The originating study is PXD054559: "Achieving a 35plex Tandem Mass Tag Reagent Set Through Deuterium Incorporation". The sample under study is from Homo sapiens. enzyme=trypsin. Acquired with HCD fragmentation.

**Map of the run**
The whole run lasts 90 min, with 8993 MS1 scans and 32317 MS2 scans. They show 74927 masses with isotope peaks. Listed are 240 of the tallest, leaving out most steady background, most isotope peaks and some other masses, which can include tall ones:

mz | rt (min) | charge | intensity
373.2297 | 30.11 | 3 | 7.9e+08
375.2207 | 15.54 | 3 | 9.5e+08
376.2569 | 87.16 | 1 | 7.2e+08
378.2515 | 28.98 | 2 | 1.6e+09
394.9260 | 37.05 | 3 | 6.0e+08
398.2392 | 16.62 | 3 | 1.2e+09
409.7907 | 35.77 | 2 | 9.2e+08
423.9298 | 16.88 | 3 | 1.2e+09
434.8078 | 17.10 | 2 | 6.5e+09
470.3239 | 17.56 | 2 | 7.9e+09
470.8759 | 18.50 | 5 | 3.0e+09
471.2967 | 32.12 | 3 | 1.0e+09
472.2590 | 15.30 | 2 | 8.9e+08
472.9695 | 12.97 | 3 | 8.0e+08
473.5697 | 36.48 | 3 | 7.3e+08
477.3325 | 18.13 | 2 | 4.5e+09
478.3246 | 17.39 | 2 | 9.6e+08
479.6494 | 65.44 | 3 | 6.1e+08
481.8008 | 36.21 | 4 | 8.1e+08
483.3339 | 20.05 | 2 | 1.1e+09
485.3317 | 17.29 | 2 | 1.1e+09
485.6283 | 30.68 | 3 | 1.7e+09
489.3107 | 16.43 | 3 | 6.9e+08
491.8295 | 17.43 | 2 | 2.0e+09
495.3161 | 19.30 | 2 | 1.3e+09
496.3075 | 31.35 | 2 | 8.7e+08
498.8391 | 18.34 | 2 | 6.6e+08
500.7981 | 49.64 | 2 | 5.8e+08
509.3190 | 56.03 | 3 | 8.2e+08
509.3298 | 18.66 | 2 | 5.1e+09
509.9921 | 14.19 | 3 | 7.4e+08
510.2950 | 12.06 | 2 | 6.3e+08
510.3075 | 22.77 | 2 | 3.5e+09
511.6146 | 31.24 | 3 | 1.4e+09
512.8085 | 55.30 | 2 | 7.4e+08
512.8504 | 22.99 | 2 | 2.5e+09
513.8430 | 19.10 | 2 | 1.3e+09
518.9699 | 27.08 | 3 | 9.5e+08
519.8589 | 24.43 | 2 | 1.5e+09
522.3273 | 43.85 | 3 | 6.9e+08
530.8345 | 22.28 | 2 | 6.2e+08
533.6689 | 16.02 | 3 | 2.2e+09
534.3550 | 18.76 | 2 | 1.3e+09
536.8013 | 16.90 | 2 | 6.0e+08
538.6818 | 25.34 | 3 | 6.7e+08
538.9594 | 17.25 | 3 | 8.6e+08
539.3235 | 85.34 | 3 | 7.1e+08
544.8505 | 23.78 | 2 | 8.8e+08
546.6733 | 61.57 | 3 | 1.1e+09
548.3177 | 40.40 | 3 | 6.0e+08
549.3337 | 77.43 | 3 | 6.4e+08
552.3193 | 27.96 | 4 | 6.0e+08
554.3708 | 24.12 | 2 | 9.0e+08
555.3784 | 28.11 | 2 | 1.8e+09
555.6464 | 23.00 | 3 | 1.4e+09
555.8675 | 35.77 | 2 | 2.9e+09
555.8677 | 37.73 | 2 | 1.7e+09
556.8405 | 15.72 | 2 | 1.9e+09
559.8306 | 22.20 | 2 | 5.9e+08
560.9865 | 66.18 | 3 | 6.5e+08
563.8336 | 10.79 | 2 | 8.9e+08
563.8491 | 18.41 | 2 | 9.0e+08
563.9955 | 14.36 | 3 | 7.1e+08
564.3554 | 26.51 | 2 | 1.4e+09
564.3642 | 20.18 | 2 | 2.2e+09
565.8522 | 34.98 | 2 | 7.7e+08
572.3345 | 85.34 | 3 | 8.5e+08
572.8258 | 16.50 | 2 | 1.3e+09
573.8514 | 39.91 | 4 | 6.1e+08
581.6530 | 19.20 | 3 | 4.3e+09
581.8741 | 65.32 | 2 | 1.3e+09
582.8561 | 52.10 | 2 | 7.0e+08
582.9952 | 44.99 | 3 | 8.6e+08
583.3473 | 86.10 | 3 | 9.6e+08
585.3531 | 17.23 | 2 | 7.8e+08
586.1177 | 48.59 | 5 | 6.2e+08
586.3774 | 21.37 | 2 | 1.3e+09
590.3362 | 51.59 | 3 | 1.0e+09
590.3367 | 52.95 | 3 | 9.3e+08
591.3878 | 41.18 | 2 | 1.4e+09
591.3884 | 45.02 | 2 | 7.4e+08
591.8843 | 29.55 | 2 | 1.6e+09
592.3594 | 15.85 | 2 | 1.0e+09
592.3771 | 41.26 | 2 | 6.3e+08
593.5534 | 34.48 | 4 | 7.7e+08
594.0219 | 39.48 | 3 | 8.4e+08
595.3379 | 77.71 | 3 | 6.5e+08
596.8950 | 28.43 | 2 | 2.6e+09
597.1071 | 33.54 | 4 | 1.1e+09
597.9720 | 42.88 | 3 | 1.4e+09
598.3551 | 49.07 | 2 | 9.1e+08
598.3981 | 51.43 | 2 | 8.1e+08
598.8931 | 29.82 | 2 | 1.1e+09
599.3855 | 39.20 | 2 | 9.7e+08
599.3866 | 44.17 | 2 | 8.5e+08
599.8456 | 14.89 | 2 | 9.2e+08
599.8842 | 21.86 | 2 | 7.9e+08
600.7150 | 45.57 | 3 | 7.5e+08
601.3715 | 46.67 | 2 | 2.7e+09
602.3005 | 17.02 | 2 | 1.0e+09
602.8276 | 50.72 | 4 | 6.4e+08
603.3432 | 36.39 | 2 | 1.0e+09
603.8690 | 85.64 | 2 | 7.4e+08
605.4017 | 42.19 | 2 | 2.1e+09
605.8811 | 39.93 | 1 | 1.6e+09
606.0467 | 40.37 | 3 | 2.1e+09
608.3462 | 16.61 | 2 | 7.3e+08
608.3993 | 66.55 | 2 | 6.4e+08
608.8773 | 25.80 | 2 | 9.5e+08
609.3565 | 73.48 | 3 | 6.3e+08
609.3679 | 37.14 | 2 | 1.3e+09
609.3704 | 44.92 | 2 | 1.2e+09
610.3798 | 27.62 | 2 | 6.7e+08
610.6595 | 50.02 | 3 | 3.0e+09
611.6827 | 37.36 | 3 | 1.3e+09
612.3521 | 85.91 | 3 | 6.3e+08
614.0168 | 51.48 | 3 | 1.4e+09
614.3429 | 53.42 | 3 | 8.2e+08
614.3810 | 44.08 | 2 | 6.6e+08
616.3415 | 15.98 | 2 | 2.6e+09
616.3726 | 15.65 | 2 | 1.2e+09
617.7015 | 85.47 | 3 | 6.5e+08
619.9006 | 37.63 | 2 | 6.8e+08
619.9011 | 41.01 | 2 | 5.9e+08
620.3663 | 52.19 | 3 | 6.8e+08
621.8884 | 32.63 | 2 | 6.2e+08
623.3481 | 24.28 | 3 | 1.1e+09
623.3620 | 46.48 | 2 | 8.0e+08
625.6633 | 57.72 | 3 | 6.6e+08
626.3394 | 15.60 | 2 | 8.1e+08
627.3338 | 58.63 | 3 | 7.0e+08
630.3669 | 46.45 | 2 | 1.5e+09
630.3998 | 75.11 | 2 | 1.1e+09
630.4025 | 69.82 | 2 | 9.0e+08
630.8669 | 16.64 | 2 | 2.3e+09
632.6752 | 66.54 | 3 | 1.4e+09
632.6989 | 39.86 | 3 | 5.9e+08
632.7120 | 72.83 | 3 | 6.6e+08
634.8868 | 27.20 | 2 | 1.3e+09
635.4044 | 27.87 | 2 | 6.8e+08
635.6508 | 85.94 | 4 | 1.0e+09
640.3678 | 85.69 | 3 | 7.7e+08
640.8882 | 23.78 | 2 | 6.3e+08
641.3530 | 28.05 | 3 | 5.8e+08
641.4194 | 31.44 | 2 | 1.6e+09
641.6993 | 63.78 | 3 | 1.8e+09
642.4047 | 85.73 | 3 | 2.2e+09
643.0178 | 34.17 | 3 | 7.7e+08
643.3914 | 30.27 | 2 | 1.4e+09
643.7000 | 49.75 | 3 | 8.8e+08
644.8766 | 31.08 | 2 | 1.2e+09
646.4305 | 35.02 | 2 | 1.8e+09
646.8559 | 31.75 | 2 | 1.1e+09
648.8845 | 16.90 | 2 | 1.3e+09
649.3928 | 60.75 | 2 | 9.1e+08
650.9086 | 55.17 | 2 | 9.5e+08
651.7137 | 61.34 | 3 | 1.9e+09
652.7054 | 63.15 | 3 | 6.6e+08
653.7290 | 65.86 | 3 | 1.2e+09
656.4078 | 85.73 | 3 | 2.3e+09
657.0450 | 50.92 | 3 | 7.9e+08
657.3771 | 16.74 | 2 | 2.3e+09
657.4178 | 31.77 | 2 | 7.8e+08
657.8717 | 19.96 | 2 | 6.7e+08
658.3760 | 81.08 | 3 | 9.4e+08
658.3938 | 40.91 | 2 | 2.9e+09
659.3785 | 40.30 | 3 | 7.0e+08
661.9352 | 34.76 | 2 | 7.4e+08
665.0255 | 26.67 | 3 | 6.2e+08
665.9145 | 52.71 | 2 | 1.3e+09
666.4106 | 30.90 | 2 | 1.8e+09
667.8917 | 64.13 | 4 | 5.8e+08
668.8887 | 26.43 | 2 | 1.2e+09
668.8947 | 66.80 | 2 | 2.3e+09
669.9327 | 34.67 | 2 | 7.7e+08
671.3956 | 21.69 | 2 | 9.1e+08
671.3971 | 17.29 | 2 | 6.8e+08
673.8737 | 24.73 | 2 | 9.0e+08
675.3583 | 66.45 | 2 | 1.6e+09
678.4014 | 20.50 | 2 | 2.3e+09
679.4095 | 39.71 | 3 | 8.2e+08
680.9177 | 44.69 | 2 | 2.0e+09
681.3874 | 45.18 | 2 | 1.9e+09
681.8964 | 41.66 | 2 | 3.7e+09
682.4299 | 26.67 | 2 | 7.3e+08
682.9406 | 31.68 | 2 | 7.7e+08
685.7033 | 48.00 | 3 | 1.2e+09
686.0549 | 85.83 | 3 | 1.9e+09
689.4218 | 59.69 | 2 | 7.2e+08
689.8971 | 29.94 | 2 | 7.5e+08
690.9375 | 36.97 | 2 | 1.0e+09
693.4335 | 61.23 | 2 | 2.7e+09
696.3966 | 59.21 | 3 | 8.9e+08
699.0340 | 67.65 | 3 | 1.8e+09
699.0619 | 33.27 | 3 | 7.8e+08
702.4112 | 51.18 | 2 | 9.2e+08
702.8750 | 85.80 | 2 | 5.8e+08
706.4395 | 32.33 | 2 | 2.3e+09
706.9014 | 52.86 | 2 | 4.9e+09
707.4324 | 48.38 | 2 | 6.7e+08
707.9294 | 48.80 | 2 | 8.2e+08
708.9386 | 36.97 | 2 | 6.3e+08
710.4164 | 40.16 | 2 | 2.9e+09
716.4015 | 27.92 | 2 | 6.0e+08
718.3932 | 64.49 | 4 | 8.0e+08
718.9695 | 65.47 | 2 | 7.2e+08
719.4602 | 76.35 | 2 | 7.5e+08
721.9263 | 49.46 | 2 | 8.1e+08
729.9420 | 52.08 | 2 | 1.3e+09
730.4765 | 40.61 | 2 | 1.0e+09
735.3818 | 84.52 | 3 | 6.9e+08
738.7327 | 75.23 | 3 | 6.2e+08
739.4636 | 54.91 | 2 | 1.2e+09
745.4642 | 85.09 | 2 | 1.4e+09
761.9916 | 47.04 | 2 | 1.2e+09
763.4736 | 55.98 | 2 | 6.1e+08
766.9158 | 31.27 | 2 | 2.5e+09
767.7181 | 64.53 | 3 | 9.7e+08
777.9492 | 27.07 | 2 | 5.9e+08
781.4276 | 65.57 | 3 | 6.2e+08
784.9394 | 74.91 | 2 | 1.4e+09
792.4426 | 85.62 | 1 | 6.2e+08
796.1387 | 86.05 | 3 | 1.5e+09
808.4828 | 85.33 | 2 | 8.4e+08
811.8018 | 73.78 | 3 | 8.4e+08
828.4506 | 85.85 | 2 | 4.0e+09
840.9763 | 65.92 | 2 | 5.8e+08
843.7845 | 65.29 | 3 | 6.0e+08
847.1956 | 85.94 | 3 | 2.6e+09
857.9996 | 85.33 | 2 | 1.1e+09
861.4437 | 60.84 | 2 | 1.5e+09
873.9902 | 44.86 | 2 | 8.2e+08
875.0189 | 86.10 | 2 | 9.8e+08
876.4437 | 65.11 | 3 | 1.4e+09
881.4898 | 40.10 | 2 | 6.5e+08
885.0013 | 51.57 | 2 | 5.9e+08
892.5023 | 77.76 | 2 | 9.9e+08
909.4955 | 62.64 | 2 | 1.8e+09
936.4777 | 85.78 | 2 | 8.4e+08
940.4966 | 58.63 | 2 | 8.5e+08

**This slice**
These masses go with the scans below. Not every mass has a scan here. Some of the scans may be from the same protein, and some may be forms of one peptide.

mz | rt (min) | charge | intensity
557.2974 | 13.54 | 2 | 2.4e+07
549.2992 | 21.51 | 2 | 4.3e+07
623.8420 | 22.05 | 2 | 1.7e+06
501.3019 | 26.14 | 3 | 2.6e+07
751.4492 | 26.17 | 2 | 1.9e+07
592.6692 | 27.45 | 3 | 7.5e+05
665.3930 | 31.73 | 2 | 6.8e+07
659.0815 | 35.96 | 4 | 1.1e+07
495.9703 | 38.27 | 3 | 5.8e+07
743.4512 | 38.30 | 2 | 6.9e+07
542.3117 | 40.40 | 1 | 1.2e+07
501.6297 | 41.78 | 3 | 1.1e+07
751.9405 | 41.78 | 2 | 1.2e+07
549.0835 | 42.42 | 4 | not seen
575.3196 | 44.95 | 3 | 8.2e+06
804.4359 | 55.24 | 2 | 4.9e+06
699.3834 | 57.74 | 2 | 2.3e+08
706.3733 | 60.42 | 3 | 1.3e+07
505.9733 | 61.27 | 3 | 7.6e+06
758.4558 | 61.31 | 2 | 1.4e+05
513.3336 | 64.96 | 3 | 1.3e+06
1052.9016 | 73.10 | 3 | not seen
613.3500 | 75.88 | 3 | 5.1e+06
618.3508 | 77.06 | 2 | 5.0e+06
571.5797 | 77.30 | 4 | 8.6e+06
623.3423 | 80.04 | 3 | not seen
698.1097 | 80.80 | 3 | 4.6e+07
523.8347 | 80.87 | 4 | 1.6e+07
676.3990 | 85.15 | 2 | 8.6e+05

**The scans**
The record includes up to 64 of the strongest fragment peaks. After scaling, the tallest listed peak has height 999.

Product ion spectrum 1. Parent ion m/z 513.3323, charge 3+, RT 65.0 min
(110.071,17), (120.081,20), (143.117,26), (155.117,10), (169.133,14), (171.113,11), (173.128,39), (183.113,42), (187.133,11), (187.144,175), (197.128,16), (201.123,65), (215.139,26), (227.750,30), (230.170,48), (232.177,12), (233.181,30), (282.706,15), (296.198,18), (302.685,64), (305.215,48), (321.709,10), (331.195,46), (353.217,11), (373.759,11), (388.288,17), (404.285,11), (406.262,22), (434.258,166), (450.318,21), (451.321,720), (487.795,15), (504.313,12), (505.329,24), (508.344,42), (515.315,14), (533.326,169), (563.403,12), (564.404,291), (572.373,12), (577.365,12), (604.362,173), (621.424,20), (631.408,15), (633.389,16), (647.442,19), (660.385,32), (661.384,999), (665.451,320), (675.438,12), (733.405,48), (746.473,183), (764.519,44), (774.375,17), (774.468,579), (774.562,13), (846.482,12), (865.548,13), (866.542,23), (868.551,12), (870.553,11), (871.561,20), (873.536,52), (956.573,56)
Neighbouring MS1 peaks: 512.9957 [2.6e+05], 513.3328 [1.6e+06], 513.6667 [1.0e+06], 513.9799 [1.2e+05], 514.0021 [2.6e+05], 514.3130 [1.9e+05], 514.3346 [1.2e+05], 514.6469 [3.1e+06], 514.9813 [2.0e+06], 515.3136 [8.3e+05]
First choice: [+304.2071]-EVAGLVTLK[+304.2071], 99%
Ions assigned: {"b4": 661.384, "y1": 451.321, "b5": 774.468, "y3": 665.451, "y2": 564.404, "a5": 746.473, "internal-TL-CO": 187.144, "b3": 604.362, "b2": 533.326, "b1": 434.258, "internal-VT": 201.123, "b7-H2O": 956.573, "b6": 873.536, "whole tag": 305.215, "y4": 764.519, "internal-VT-H2O": 183.113, "internal-VT-CO": 173.128, "internal-TL": 215.139, "internal-VA-CO": 143.117, "a2": 505.329, "a1": 406.262, "y3-H2O": 647.442, "a4": 633.389, "internal-TL-H2O": 197.128, "y2^2": 282.706, "b2-H2O": 515.315, "y4-H2O^2": 373.759, "internal-VA": 171.113}

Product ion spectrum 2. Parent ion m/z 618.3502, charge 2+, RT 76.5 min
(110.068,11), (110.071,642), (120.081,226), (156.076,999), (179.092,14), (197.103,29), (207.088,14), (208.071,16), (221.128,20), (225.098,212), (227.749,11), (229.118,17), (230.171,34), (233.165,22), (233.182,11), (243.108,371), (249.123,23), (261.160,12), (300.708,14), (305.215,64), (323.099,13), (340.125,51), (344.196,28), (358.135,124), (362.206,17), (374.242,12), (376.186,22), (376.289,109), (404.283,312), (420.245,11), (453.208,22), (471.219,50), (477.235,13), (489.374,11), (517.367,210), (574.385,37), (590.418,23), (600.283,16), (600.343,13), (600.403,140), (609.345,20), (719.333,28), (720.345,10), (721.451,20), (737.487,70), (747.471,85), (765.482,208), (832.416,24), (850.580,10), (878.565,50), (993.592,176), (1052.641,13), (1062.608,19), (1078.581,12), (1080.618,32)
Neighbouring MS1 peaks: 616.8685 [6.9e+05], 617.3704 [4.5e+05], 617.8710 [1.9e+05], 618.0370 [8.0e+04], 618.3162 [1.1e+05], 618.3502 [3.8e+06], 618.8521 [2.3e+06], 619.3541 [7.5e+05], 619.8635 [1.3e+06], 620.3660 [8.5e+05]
First choice: [+304.2071]-VLTFLDSH, 90% or [+304.2071]-VITFLDSH, 5%
These differ only by I and L, which have the same mass.
Ions assigned, taking the likeliest candidate: {"y1": 156.076, "Imm-H": 110.071, "y2": 243.108, "b1": 404.283, "Imm-F": 120.081, "y2-H2O": 225.098, "b2": 517.367, "b4": 765.482, "b6": 993.592, "b3-H2O": 600.403, "y3": 358.135, "a1": 376.289, "b4-H2O": 747.471, "a4": 737.487, "whole tag": 305.215, "y3-H2O": 340.125, "y4": 471.219, "b5": 878.565, "b7": 1080.618, "y6": 719.333, "internal-LTF-H2O": 344.196, "y7": 832.416, "internal-TF": 249.123, "a3": 590.418, "internal-FLD": 376.186, "y4-H2O": 453.208, "internal-FL-CO": 233.165, "precursor-H2O^2": 609.345, "internal-TF-CO": 221.128, "b7-H2O": 1062.608, "internal-LD": 229.118, "internal-LTF": 362.206, "internal-TFLD": 477.235, "internal-FL": 261.160, "a2": 489.374}

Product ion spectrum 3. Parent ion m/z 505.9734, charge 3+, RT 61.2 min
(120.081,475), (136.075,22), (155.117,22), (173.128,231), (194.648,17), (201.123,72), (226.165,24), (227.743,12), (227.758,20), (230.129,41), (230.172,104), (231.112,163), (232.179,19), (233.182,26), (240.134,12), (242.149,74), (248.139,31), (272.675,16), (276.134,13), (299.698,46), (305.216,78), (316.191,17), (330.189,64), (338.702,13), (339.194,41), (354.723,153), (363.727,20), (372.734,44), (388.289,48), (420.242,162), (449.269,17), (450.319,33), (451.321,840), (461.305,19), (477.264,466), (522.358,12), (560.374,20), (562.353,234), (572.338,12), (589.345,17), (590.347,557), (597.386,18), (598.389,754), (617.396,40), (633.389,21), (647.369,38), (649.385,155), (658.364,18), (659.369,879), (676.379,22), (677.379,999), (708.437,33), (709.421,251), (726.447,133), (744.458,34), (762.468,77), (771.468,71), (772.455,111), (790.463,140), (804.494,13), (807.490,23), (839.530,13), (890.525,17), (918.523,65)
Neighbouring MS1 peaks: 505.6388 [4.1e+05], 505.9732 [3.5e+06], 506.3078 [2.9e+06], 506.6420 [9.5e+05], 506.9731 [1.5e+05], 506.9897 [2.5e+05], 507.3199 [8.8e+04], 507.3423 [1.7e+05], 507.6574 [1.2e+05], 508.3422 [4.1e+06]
First choice: [+304.2071]-DGLSLQFK[+304.2071], 99%
Ions assigned: {"b4": 677.379, "b4-H2O": 659.369, "y1": 451.321, "y2": 598.389, "b3": 590.347, "Imm-F": 120.081, "b2": 477.264, "y3-NH3": 709.421, "a3": 562.353, "internal-LS-CO": 173.128, "b1": 420.242, "a4": 649.385, "b5": 790.463, "y3": 726.447, "b5-H2O": 772.455, "whole tag": 305.216, "a5": 762.468, "internal-LQ": 242.149, "internal-LS": 201.123, "b6": 918.523, "y2^2": 299.698, "y3-H2O": 708.437, "internal-QF-CO": 248.139, "y1^2": 226.165, "y3^2": 363.727, "a2": 449.269, "a6": 890.525, "internal-QF": 276.134, "y4": 839.530, "b3-H2O": 572.338}

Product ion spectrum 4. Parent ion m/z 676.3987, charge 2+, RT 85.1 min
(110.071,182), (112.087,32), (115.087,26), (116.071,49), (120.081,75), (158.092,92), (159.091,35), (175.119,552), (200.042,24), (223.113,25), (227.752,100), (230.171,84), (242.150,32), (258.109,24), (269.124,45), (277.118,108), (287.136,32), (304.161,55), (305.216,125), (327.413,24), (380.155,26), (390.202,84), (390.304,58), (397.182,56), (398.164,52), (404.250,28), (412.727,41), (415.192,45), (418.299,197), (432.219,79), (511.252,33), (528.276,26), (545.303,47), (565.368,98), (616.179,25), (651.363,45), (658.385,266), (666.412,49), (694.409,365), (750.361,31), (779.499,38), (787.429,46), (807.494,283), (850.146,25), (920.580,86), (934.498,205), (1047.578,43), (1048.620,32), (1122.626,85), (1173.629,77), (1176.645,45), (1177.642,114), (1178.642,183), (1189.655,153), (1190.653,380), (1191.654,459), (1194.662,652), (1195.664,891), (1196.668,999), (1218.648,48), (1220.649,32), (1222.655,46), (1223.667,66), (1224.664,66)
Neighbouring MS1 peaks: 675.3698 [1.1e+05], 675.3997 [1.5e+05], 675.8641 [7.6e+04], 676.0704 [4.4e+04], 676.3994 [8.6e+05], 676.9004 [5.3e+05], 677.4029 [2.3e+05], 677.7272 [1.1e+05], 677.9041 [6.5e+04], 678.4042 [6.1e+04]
First choice: [+304.2071]-IFEILQER, 99%
Ions assigned: {"y1": 175.119, "b3": 694.409, "b4": 807.494, "y5": 658.385, "y7": 934.498, "b1": 418.299, "whole tag": 305.216, "b2": 565.368, "y1-NH3": 158.092, "b5": 920.580, "internal-FEI": 390.202, "y3": 432.219, "Imm-F": 120.081, "a1": 390.304, "y2": 304.161, "a3": 666.412, "y4": 545.303, "y6": 787.429, "y3-NH3": 415.192, "a4": 779.499, "Imm-R-NH3": 112.087, "y2-NH3": 287.136, "y4-NH3": 528.276}

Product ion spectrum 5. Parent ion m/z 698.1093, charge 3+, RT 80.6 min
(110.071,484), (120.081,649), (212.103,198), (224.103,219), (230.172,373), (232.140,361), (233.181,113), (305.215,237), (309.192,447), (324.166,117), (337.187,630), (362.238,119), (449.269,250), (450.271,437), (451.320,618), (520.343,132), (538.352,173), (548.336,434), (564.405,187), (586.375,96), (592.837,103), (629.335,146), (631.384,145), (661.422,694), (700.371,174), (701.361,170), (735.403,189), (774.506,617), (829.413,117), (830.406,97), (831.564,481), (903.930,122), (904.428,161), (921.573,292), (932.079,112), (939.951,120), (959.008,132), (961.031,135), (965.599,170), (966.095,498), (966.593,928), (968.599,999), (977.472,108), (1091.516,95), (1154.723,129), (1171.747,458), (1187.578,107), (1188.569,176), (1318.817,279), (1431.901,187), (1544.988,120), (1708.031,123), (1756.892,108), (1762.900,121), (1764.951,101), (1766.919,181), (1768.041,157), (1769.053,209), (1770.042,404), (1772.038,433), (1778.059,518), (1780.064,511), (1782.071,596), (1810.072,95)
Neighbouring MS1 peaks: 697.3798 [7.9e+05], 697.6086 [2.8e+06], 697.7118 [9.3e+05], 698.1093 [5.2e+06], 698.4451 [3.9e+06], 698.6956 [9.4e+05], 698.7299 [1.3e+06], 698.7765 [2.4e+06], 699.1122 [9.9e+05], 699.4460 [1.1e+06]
First choice: [+304.2071]-GSVLLFPSRPGLLK[+304.2071], 99%
Ions assigned: {"b4": 661.422, "Imm-F": 120.081, "y1": 451.320, "b5": 774.506, "y5": 831.564, "y8": 1171.747, "b3": 548.336, "b6": 921.573, "y9": 1318.817, "b2": 449.269, "whole tag": 305.215, "y2": 564.405, "y10": 1431.901, "b9^2": 631.384, "a3": 520.343, "y8-NH3": 1154.723, "y11": 1544.988, "b1": 362.238, "y8^2": 586.375}

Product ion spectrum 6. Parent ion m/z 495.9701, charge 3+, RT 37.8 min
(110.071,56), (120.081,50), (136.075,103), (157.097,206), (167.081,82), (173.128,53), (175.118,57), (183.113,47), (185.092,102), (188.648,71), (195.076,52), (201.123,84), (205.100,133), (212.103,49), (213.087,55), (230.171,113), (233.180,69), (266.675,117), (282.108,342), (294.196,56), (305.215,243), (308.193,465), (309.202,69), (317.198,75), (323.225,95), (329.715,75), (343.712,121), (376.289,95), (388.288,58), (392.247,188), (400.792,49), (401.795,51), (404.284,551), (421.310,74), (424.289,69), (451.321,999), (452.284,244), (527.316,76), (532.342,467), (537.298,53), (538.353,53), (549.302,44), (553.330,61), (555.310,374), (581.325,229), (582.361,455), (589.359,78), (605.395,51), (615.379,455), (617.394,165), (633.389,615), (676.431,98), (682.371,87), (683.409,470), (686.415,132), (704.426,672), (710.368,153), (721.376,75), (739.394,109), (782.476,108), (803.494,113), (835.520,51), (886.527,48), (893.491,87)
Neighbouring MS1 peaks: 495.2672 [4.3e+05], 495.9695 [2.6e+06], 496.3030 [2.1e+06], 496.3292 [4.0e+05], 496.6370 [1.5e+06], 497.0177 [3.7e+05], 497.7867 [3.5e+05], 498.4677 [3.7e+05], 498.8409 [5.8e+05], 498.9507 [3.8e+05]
First choice: [+304.2071]-VQTAVTMK[+304.2071], 99%
Ions assigned: {"y1": 451.321, "b4": 704.426, "b3": 633.389, "b1": 404.284, "y3": 683.409, "b2": 532.342, "y2": 582.361, "b3-H2O": 615.379, "whole tag": 305.215, "b4-H2O": 686.415, "b5": 803.494, "y4": 782.476, "a4": 676.431, "a1": 376.289, "internal-VT": 201.123, "internal-VT-CO": 173.128, "a3": 605.395, "b6-H2O": 886.527, "internal-VT-H2O": 183.113}

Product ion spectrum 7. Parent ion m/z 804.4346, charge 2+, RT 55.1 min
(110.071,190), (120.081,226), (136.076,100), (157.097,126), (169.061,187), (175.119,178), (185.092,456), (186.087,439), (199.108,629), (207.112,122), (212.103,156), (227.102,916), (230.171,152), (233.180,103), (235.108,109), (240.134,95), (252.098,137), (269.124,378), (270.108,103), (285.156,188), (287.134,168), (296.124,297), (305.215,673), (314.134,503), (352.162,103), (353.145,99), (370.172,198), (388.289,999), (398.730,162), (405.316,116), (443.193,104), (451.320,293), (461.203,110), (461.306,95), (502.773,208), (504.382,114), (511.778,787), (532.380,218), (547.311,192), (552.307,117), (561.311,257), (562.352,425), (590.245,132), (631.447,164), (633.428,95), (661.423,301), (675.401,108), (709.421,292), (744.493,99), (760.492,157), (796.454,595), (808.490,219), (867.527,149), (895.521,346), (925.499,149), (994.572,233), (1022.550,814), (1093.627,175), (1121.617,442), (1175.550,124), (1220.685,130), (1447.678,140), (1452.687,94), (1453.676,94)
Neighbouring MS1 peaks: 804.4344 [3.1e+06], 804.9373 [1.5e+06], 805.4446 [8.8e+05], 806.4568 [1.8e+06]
First choice: no peptide assigned

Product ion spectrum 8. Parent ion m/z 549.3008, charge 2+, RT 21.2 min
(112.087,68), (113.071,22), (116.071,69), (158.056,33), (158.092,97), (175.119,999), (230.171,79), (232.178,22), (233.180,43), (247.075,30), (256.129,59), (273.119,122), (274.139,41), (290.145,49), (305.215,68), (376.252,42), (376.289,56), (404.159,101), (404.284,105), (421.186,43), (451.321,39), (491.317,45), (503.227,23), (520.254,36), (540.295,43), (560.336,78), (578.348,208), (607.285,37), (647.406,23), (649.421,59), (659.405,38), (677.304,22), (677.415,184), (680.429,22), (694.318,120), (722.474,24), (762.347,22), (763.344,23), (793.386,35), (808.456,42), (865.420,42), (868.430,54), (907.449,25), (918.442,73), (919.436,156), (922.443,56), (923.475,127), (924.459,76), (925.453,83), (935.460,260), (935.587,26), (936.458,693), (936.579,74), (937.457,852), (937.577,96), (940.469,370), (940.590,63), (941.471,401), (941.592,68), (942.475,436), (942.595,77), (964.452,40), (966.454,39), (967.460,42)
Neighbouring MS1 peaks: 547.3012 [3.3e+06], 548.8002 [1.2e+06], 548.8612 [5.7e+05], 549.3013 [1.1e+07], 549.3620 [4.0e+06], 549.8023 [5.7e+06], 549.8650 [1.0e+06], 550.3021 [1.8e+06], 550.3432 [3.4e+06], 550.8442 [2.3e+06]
First choice: [+304.2071]-VSSVMDR, 99%
Ions assigned: {"y1": 175.119, "b3": 578.348, "b4": 677.415, "b6": 923.475, "y2-NH3": 273.119, "y6": 694.318, "b1": 404.284, "y3-NH3": 404.159, "y1-NH3": 158.092, "b3-H2O": 560.336, "whole tag": 305.215, "Imm-R-NH3": 112.087, "a4": 649.421, "internal-SSV-H2O": 256.129, "a1": 376.289, "y2": 290.145, "b2": 491.317, "y3": 421.186, "precursor-H2O^2": 540.295, "b5": 808.456, "internal-SSV": 274.139, "b4-H2O": 659.405, "y5": 607.285, "y4": 520.254, "y4-NH3": 503.227}

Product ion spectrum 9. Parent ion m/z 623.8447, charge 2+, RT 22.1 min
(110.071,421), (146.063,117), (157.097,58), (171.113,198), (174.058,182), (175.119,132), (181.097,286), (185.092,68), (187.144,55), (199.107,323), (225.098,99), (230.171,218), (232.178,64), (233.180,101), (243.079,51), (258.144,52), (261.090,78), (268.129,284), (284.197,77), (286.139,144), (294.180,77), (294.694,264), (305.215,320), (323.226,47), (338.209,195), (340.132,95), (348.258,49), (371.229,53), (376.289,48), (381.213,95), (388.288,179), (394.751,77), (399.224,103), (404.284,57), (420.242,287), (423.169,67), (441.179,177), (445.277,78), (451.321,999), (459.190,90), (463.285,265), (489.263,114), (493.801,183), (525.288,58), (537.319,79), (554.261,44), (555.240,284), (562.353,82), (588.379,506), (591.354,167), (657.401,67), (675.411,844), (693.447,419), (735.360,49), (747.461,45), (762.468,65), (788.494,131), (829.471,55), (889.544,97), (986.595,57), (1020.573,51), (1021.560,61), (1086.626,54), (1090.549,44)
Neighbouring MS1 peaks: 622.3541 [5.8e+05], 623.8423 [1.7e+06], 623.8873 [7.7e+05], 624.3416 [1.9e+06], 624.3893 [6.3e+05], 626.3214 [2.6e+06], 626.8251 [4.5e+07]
First choice: [+42.0106]-MSPTISHK[+304.2071], 99%
Ions assigned: {"y1": 451.321, "y3": 675.411, "y2": 588.379, "Imm-H": 110.071, "internal-PT": 199.107, "whole tag": 305.215, "internal-PT-H2O": 181.097, "internal-SPT-H2O": 268.129, "internal-PT-CO": 171.113, "y6^2": 493.801, "b1": 174.058, "b4-H2O": 441.179, "internal-SPT": 286.139, "y4": 788.494, "a1": 146.063, "internal-SPTI": 399.224, "internal-SH": 225.098, "y5": 889.544, "b3-H2O": 340.132, "b4": 459.190, "y7^2": 537.319, "y5^2": 445.277, "b2": 261.090, "y4^2": 394.751, "internal-SP": 185.092, "y3-H2O": 657.401, "internal-SP-CO": 157.097, "y6": 986.595, "b2-H2O": 243.079, "b5-H2O": 554.261}

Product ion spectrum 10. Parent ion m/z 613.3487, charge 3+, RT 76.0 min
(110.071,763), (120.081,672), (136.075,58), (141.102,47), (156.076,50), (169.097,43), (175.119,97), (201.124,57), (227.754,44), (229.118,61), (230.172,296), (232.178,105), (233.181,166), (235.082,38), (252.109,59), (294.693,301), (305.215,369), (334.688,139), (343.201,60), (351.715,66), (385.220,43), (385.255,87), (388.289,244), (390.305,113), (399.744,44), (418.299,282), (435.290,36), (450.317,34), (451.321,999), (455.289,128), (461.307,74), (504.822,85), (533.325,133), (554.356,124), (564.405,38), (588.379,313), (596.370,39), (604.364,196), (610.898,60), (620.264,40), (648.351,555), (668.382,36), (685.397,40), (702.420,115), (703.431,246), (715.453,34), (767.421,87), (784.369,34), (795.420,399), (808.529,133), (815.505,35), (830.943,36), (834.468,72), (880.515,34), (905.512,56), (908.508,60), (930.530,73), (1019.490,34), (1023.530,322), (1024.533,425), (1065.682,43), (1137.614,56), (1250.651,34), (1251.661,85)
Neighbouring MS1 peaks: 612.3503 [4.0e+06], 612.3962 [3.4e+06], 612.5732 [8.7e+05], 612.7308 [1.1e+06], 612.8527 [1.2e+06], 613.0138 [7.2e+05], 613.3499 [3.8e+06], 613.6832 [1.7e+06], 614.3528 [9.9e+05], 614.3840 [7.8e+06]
First choice: [+304.2071]-LDDFLDLNHK[+304.2071], 99%
Ions assigned: {"y1": 451.321, "Imm-H": 110.071, "Imm-F": 120.081, "b3": 648.351, "b4": 795.420, "whole tag": 305.215, "b6": 1023.530, "y2": 588.379, "y2^2": 294.693, "b1": 418.299, "b2": 533.325, "y3": 702.420, "a1": 390.305, "a4": 767.421, "y5": 930.530, "y3^2": 351.715, "internal-LD": 229.118, "b5": 908.508, "y3-NH3^2": 343.201, "internal-NH": 252.109, "internal-LD-CO": 201.124, "y4-NH3^2": 399.744, "y3-NH3": 685.397, "y4": 815.505, "a5": 880.515, "b8": 1250.651}

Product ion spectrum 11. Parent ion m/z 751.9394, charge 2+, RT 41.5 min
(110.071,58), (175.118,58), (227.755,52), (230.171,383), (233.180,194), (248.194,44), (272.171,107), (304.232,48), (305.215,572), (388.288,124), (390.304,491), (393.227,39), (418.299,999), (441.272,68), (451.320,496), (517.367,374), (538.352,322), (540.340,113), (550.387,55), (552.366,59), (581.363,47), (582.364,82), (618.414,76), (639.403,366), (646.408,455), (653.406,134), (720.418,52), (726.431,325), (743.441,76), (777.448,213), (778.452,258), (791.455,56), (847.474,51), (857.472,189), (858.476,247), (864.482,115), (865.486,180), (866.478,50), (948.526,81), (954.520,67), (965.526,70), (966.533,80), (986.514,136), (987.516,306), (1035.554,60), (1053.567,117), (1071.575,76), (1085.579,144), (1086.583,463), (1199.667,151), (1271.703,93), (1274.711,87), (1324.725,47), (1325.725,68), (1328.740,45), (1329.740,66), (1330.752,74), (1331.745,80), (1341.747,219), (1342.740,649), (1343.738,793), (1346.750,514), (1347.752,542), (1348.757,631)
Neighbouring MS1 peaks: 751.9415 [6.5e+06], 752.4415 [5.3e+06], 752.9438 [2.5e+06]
First choice: [+304.2071]-IVEMSTSK[+304.2071], 99%
Ions assigned: {"b1": 418.299, "whole tag": 305.215, "y1": 451.320, "a1": 390.304, "b3": 646.408, "b2": 517.367, "y3": 639.403, "y4": 726.431, "y2": 538.352, "b4": 777.448, "y5": 857.472, "y7": 1085.579, "y6": 986.514, "b5": 864.482, "b6 iso1": 966.533, "a3": 618.414, "b6": 965.526}

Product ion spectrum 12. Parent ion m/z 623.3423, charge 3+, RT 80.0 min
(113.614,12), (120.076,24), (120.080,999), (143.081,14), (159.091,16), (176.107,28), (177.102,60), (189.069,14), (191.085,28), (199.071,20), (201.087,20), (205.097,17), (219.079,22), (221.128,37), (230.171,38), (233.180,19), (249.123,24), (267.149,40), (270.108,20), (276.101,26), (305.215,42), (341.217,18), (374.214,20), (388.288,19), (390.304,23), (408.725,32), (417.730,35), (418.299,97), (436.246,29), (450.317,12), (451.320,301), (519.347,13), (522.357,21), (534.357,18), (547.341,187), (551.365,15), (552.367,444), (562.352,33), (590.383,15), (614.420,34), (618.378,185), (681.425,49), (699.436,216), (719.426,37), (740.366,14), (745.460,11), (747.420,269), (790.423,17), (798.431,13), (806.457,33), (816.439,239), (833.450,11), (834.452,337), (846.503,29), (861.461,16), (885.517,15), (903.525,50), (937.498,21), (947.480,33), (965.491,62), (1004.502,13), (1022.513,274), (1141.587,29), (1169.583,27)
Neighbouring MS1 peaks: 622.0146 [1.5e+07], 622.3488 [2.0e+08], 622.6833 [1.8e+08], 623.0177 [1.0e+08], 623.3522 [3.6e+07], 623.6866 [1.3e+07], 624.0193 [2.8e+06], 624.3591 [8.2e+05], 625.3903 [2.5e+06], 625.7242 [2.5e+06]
First choice: [+304.2071]-LEAESMGFFTK[+304.2071], 99%
Ions assigned: {"Imm-F": 120.080, "y2": 552.367, "b5": 834.452, "y1": 451.320, "b7": 1022.513, "b4": 747.420, "b5-H2O": 816.439, "y3": 699.436, "b2": 547.341, "b3": 618.378, "b1": 418.299, "b6": 965.491, "internal-GF-CO": 177.102, "y5": 903.525, "y3-H2O": 681.425, "whole tag": 305.215, "a4": 719.426, "internal-FT-CO": 221.128, "b6-H2O": 947.480, "a5": 806.457, "y4": 846.503, "a8": 1141.587, "internal-SM-CO": 191.085, "b8": 1169.583, "internal-SMG": 276.101, "internal-FT": 249.123, "a1": 390.304, "internal-SM": 219.079, "a6": 937.498, "internal-EA": 201.087, "y3-H2O^2": 341.217, "y2-H2O": 534.357, "internal-GF": 205.097, "a3": 590.383, "y5-H2O": 885.517, "internal-MG": 189.069, "b7-H2O": 1004.502, "a2": 519.347}

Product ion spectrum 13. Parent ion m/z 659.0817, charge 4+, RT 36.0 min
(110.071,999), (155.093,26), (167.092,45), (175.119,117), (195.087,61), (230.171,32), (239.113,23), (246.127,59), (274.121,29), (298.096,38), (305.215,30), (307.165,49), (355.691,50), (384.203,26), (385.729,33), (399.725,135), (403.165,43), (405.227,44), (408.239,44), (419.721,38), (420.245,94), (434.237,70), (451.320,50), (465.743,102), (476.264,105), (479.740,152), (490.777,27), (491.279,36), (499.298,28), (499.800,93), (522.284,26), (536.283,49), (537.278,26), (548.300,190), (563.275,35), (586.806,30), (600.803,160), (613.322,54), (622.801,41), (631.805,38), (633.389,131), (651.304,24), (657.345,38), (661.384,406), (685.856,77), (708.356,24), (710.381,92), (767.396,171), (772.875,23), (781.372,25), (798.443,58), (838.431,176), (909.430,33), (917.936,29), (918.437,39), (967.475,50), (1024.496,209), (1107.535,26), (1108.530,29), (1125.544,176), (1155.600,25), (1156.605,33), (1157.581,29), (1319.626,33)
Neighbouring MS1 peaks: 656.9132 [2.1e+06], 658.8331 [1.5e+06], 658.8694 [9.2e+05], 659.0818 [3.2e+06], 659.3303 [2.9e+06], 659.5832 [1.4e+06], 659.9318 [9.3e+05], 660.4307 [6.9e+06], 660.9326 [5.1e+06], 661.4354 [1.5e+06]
First choice: [+304.2071]-DAGLHC[+57.0215]LELGHTGEAGPHAMVR isolated at M+1, 99%
Ions assigned: {"Imm-H": 110.071, "b4": 661.384, "y10": 1024.496, "b3": 548.300, "y8": 838.431, "y11": 1125.544, "y7": 767.396, "b8^2": 600.803, "b6^2": 479.740, "b5^2": 399.725, "a4": 633.389, "y1": 175.119, "y4": 476.264, "b1": 420.245, "y6": 710.381, "b10^2": 685.856, "internal-GH": 195.087, "internal-C[+57.0215]L-CO": 246.127, "b5": 798.443, "y5": 613.322, "y6^2": 355.691, "y9": 967.475, "b7^2": 536.283, "y5^2": 307.165, "internal-GH-CO": 167.092, "y3": 405.227, "internal-C[+57.0215]LE": 403.165, "y12-H2O^2": 622.801, "y17^2 iso1": 918.437, "y8^2": 419.721, "y12^2": 631.805, "b9^2": 657.345, "internal-HC[+57.0215]": 298.096, "b2": 491.279, "y11^2": 563.275, "y13": 1319.626, "y17-NH3^2": 909.430, "whole tag": 305.215, "internal-C[+57.0215]L": 274.121, "y17^2": 917.936, "y11-H2O iso1": 1108.530, "y7^2": 384.203, "y11-H2O": 1107.535, "y15^2": 781.372, "internal-HT": 239.113}

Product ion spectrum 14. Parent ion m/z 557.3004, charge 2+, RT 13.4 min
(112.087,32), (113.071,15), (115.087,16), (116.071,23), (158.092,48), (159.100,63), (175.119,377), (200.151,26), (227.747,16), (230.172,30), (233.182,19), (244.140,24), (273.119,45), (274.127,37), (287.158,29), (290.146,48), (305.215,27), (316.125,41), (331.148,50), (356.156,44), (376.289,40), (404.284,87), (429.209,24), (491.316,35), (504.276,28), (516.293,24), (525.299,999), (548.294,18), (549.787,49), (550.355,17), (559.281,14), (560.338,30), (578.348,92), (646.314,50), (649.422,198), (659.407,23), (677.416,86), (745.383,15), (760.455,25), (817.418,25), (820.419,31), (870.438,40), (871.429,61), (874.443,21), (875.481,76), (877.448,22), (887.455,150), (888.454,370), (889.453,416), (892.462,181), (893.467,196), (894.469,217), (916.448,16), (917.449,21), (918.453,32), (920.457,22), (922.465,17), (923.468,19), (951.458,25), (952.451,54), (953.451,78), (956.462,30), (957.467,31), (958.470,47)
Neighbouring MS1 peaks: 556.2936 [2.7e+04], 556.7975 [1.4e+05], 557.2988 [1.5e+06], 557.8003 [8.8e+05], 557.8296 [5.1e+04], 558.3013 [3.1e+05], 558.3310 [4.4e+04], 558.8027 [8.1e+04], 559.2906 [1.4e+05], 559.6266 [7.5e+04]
Compared with scan 8, this peptide measures about 16.00 Da heavier. The peaks in common include that scan's b1, b2, b3, b4, y1 and y2.
First choice: [+304.2071]-VSSVM[+15.9949]DR, 99%
Ions assigned: {"precursor-CH4SO^2": 525.299, "y1": 175.119, "a4": 649.422, "b3": 578.348, "b1": 404.284, "b4": 677.416, "b6-CH4SO": 875.481, "y6-CH4SO": 646.314, "y1-NH3": 158.092, "y2": 290.146, "y2-NH3": 273.119, "a1": 376.289, "b2": 491.316, "Imm-R-NH3": 112.087, "b3-H2O": 560.338, "whole tag": 305.215, "b5-CH4SO": 760.455, "b4-H2O": 659.407, "precursor-H2O^2": 548.294, "a3": 550.355, "y5-CH4SO": 559.281}

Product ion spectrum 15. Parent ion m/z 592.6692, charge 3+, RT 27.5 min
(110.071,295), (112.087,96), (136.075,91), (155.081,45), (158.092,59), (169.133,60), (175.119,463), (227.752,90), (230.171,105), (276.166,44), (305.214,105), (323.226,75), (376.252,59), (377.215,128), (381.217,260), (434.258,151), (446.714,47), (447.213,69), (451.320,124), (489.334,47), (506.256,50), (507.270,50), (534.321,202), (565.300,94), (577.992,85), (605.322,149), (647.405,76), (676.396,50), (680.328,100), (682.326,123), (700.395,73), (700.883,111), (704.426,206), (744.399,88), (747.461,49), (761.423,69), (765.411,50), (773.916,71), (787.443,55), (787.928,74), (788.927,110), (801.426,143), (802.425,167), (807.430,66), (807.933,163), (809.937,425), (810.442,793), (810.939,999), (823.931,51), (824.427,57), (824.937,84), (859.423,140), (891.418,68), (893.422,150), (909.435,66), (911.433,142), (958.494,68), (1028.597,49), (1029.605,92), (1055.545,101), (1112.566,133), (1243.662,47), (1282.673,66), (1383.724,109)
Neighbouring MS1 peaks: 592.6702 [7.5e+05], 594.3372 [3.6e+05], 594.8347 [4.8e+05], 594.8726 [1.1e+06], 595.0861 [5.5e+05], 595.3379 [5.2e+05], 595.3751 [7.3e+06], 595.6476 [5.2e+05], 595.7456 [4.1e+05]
First choice: [+304.2071]-ATGLGPVDRVETTR, 99%
Ions assigned: {"y1": 175.119, "y6^2": 381.217, "b5": 704.426, "b3": 534.321, "y5": 605.322, "y7-NH3": 859.423, "y10-NH3": 1112.566, "y3": 377.215, "y13^2": 700.883, "y13-NH3": 1383.724, "whole tag": 305.214, "y9-NH3": 1055.545, "Imm-R-NH3": 112.087, "y10^2": 565.300, "y6-NH3": 744.399, "b4": 647.405, "b11^2": 700.395, "y6": 761.423, "y8-NH3": 958.494, "y12-NH3": 1282.673, "b1": 376.252, "y1-NH3": 158.092, "y4": 506.256, "y2": 276.166}

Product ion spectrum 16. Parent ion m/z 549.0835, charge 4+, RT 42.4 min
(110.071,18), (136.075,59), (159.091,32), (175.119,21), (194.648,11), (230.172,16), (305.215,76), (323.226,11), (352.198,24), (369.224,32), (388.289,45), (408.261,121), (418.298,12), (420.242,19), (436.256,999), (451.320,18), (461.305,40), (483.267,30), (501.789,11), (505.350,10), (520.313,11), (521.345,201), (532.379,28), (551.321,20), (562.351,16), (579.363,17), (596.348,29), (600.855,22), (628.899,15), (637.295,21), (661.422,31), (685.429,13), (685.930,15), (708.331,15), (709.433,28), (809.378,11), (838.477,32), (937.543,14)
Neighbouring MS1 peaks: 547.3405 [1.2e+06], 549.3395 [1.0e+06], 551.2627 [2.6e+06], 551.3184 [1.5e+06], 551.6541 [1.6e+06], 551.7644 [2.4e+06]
First choice: VK[+304.2071]EYK[+304.2071]VEILNPPR, 90%
Ions assigned: {"whole tag": 305.215, "Imm-Y": 136.075, "y3": 369.224, "y7": 838.477, "b3": 661.422, "y4": 483.267, "y5": 596.348, "y6": 709.433, "b2": 532.379, "y3-NH3": 352.198, "y1": 175.119, "y9^2 iso1": 685.930, "b5^2": 628.899, "y8": 937.543, "y9^2": 685.429}

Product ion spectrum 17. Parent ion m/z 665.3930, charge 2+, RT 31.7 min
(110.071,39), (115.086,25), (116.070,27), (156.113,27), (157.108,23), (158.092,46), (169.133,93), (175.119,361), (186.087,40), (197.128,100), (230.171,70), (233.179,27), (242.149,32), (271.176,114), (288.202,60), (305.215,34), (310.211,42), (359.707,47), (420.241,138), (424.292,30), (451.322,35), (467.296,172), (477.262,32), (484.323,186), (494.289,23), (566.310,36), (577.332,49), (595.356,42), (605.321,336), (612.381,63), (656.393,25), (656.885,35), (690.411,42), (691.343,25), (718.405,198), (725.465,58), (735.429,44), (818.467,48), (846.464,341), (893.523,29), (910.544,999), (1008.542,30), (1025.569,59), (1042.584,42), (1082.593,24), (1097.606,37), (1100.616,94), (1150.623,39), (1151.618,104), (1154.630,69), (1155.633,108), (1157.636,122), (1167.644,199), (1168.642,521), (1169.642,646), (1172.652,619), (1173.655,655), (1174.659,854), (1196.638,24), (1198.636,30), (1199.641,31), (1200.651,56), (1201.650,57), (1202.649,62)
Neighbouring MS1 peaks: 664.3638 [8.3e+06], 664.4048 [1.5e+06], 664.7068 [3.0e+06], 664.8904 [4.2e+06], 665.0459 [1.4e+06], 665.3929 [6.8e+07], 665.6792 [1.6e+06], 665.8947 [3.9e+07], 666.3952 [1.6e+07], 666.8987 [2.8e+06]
First choice: [+304.2071]-DGQLQPVLR, 99%
Ions assigned: {"y8": 910.544, "y1": 175.119, "b5": 846.464, "b3": 605.321, "b4": 718.405, "y4": 484.323, "y4-NH3": 467.296, "b1": 420.241, "y2-NH3": 271.176, "y5": 612.381, "y2": 288.202, "y6": 725.465, "a5": 818.467, "y1-NH3": 158.092, "b7": 1042.584, "a4": 690.411, "y5-NH3": 595.356, "internal-PVL": 310.211, "precursor-NH3^2": 656.885, "whole tag": 305.215, "b2": 477.262, "y8-NH3": 893.523, "precursor-H2O^2": 656.393, "y1-H2O": 157.108}

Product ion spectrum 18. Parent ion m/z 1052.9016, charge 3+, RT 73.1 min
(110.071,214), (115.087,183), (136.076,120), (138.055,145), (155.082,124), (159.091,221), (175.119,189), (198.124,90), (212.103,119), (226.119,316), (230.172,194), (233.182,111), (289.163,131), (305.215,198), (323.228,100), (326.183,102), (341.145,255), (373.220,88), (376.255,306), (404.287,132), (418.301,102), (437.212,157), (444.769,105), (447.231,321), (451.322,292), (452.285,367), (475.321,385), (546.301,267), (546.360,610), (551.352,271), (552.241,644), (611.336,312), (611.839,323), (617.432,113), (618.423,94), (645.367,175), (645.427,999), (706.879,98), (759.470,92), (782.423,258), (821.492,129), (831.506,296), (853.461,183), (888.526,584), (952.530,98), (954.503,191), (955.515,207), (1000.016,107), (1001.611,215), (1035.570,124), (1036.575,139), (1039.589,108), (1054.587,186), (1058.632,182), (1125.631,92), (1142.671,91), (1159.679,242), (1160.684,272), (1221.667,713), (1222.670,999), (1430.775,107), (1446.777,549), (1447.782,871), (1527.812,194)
First choice: [+304.2071]-AVAVWGIGTPGGPQDPQPGLTAHVVSAGGR, 99%
Ions assigned: {"b4": 645.427, "y13 iso1": 1222.670, "y15 iso1": 1447.782, "y13": 1221.667, "internal-PGGPQD": 552.241, "b3": 546.360, "b6": 888.526, "y15": 1446.777, "b2": 475.321, "y13^2 iso1": 611.839, "y5": 447.231, "internal-PQ": 226.119, "y13^2": 611.336, "b1": 376.255, "b5": 831.506, "b9 iso1": 1160.684, "y6": 546.301, "y8": 782.423, "internal-PQD": 341.145, "b9": 1159.679, "Imm-W": 159.091, "b7": 1001.611, "Imm-H": 110.071, "y10 iso1": 955.515, "whole tag": 305.215, "y10": 954.503, "y1": 175.119, "y9": 853.461, "b8": 1058.632, "y7": 645.367, "internal-PGGPQ": 437.212, "y3": 289.163, "internal-PG": 155.082, "internal-PGG": 212.103, "a4": 617.432, "internal-PQ-CO": 198.124}

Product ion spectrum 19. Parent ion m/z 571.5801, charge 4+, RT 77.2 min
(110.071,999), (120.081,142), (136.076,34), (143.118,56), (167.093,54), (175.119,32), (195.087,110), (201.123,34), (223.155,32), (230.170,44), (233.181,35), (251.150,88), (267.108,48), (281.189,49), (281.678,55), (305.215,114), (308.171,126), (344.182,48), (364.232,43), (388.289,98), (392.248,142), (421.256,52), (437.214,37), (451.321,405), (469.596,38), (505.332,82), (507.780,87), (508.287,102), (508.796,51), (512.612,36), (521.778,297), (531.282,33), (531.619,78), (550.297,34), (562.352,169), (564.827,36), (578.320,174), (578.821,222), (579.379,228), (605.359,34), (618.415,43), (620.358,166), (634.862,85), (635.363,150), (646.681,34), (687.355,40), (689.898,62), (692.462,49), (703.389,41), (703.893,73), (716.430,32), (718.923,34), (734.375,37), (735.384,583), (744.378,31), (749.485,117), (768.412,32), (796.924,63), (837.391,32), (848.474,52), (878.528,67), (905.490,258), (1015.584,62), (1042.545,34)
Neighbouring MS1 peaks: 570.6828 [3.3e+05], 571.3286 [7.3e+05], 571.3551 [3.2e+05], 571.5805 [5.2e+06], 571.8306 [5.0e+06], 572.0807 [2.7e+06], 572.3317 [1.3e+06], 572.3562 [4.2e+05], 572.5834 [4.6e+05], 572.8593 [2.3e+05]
First choice: [+304.2071]-SIDDIGHLIHEGLQK[+304.2071], 99%
Ions assigned: {"Imm-H": 110.071, "b4": 735.384, "y1": 451.321, "b7^2": 521.778, "b6": 905.490, "y2": 579.379, "b8^2 iso1": 578.821, "b8^2": 578.320, "y2-NH3": 562.352, "b3": 620.358, "b1": 392.248, "internal-IGH": 308.171, "y4": 749.485, "whole tag": 305.215, "internal-GH": 195.087, "internal-HL": 251.150, "b9^2": 634.862, "b2": 505.332, "y5": 878.528, "y6": 1015.584, "y2-NH3^2": 281.678, "internal-GH-CO": 167.093, "b5": 848.474, "internal-IGHL": 421.256, "y3": 692.462, "internal-HE": 267.108, "internal-HLI": 364.232, "b10^2": 703.389, "internal-IHEG": 437.214, "b7": 1042.545, "b12^3": 531.282, "internal-HL-CO": 223.155}

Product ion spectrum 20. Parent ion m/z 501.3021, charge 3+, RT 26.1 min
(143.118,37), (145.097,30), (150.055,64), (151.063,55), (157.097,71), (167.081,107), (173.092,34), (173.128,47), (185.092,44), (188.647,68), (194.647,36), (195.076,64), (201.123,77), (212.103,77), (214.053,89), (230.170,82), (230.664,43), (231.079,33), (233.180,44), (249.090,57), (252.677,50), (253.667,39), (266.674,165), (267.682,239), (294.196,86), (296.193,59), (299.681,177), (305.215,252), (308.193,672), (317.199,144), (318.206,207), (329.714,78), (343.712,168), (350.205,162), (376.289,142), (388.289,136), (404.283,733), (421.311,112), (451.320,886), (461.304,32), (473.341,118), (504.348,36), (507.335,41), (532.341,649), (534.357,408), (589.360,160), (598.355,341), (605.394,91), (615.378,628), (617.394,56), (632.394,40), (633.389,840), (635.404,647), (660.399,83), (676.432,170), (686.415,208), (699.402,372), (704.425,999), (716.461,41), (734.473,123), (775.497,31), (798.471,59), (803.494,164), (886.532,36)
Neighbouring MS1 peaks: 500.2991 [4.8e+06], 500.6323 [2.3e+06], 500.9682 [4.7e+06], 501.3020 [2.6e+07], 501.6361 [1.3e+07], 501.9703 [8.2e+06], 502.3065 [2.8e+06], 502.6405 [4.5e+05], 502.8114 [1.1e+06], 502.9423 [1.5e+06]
Relative to scan 6, the neutral mass is about 16.00 Da heavier. The peaks in common include that scan's b1, b2, b3, b4, b5 and y1. Shifted by that mass: that scan's y2 to 598.355, y3 to 699.402, y4 to 798.471.
First choice: [+304.2071]-VQTAVTM[+15.9949]K[+304.2071], 99%
Ions assigned: {"b4": 704.425, "y1": 451.320, "b3": 633.389, "b1": 404.283, "b2": 532.341, "y3-CH4SO": 635.404, "b3-H2O": 615.378, "y2-CH4SO": 534.357, "y3": 699.402, "y2": 598.355, "whole tag": 305.215, "y2-CH4SO^2": 267.682, "b4-H2O": 686.415, "y3-CH4SO^2": 318.206, "y2^2": 299.681, "a4": 676.432, "b5": 803.494, "y3^2": 350.205, "a1": 376.289, "y4-CH4SO": 734.473, "a3": 605.394, "internal-VT": 201.123, "y4": 798.471, "internal-TM[+15.9949]": 249.090, "internal-VT-CO": 173.128, "b6-H2O": 886.532, "a2": 504.348, "internal-TA": 173.092, "internal-TM[+15.9949]-H2O": 231.079, "a5": 775.497, "internal-TA-CO": 145.097}

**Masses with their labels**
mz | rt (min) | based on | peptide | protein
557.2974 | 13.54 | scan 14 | [+304.2071]-VSSVM[+15.9949]DR | CHMP1A
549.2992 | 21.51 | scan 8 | [+304.2071]-VSSVMDR | CHMP1A
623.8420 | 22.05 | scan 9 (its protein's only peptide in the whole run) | [+42.0106]-MSPTISHK[+304.2071] | SLC33A1 (rests on one peptide)
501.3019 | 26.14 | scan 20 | [+304.2071]-VQTAVTM[+15.9949]K[+304.2071] | CHMP1A
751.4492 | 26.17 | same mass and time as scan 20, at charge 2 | [+304.2071]-VQTAVTM[+15.9949]K[+304.2071] | CHMP1A
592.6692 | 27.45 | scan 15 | [+304.2071]-ATGLGPVDRVETTR | PFAS
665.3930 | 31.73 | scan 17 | [+304.2071]-DGQLQPVLR | WDR6
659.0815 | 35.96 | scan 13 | [+304.2071]-DAGLHC[+57.0215]LELGHTGEAGPHAMVR isolated at M+1 | PFAS
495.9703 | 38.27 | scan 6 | [+304.2071]-VQTAVTMK[+304.2071] | CHMP1A
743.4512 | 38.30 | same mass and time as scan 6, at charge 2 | [+304.2071]-VQTAVTMK[+304.2071] | CHMP1A
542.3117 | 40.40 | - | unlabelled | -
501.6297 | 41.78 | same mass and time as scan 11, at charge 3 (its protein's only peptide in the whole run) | [+304.2071]-IVEMSTSK[+304.2071] | EIF5A (or a close relative) (rests on one peptide)
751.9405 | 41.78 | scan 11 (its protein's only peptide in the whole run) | [+304.2071]-IVEMSTSK[+304.2071] | EIF5A (or a close relative) (rests on one peptide)
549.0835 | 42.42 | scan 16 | VK[+304.2071]EYK[+304.2071]VEILNPPR | UBLCP1
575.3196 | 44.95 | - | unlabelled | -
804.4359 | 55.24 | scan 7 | unlabelled | -
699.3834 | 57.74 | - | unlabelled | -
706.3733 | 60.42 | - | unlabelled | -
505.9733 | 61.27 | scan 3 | [+304.2071]-DGLSLQFK[+304.2071] | RALGAPA1
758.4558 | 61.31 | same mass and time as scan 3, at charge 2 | [+304.2071]-DGLSLQFK[+304.2071] | RALGAPA1
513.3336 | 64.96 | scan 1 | [+304.2071]-EVAGLVTLK[+304.2071] | MRPL11
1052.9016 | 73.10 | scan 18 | [+304.2071]-AVAVWGIGTPGGPQDPQPGLTAHVVSAGGR | WDR6
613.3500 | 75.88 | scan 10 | [+304.2071]-LDDFLDLNHK[+304.2071] | UBLCP1
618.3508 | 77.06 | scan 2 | [+304.2071]-VLTFLDSH | GALNT2 (or a close relative)
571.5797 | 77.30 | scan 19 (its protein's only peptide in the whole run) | [+304.2071]-SIDDIGHLIHEGLQK[+304.2071] | TTC17 (rests on one peptide)
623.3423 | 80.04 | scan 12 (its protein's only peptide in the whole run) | [+304.2071]-LEAESMGFFTK[+304.2071] | DCUN1D5 (rests on one peptide)
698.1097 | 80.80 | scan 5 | [+304.2071]-GSVLLFPSRPGLLK[+304.2071] | WDR6
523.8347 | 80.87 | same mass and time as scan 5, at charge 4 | [+304.2071]-GSVLLFPSRPGLLK[+304.2071] | WDR6
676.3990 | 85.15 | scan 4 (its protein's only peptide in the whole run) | [+304.2071]-IFEILQER | HECW2 (rests on one peptide)

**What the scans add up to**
- Scans 5, 17 and 18: 3 peptides of tRNA (34-2'-O)-methyltransferase regulator WDR6 (WDR6, Q9NNW5). These scans cover residues 513-526, 598-606 and 779-808 of its 1121 residues.
- Scans 6, 8, 14 and 20: 2 peptides of Charged multivesicular body protein 1a (CHMP1A, Q9HD42). These scans cover residues 76-83 and 108-114 of its 196 residues.
- Scans 10 and 16: 2 peptides of Ubiquitin-like domain-containing CTD phosphatase 1 (UBLCP1, Q8WVY7). These scans cover residues 122-134 and 297-306 of its 318 residues.
- Scans 13 and 15: 2 peptides of Phosphoribosylformylglycinamidine synthase (PFAS, O15067). These scans cover residues 110-123 and 970-991 of its 1338 residues.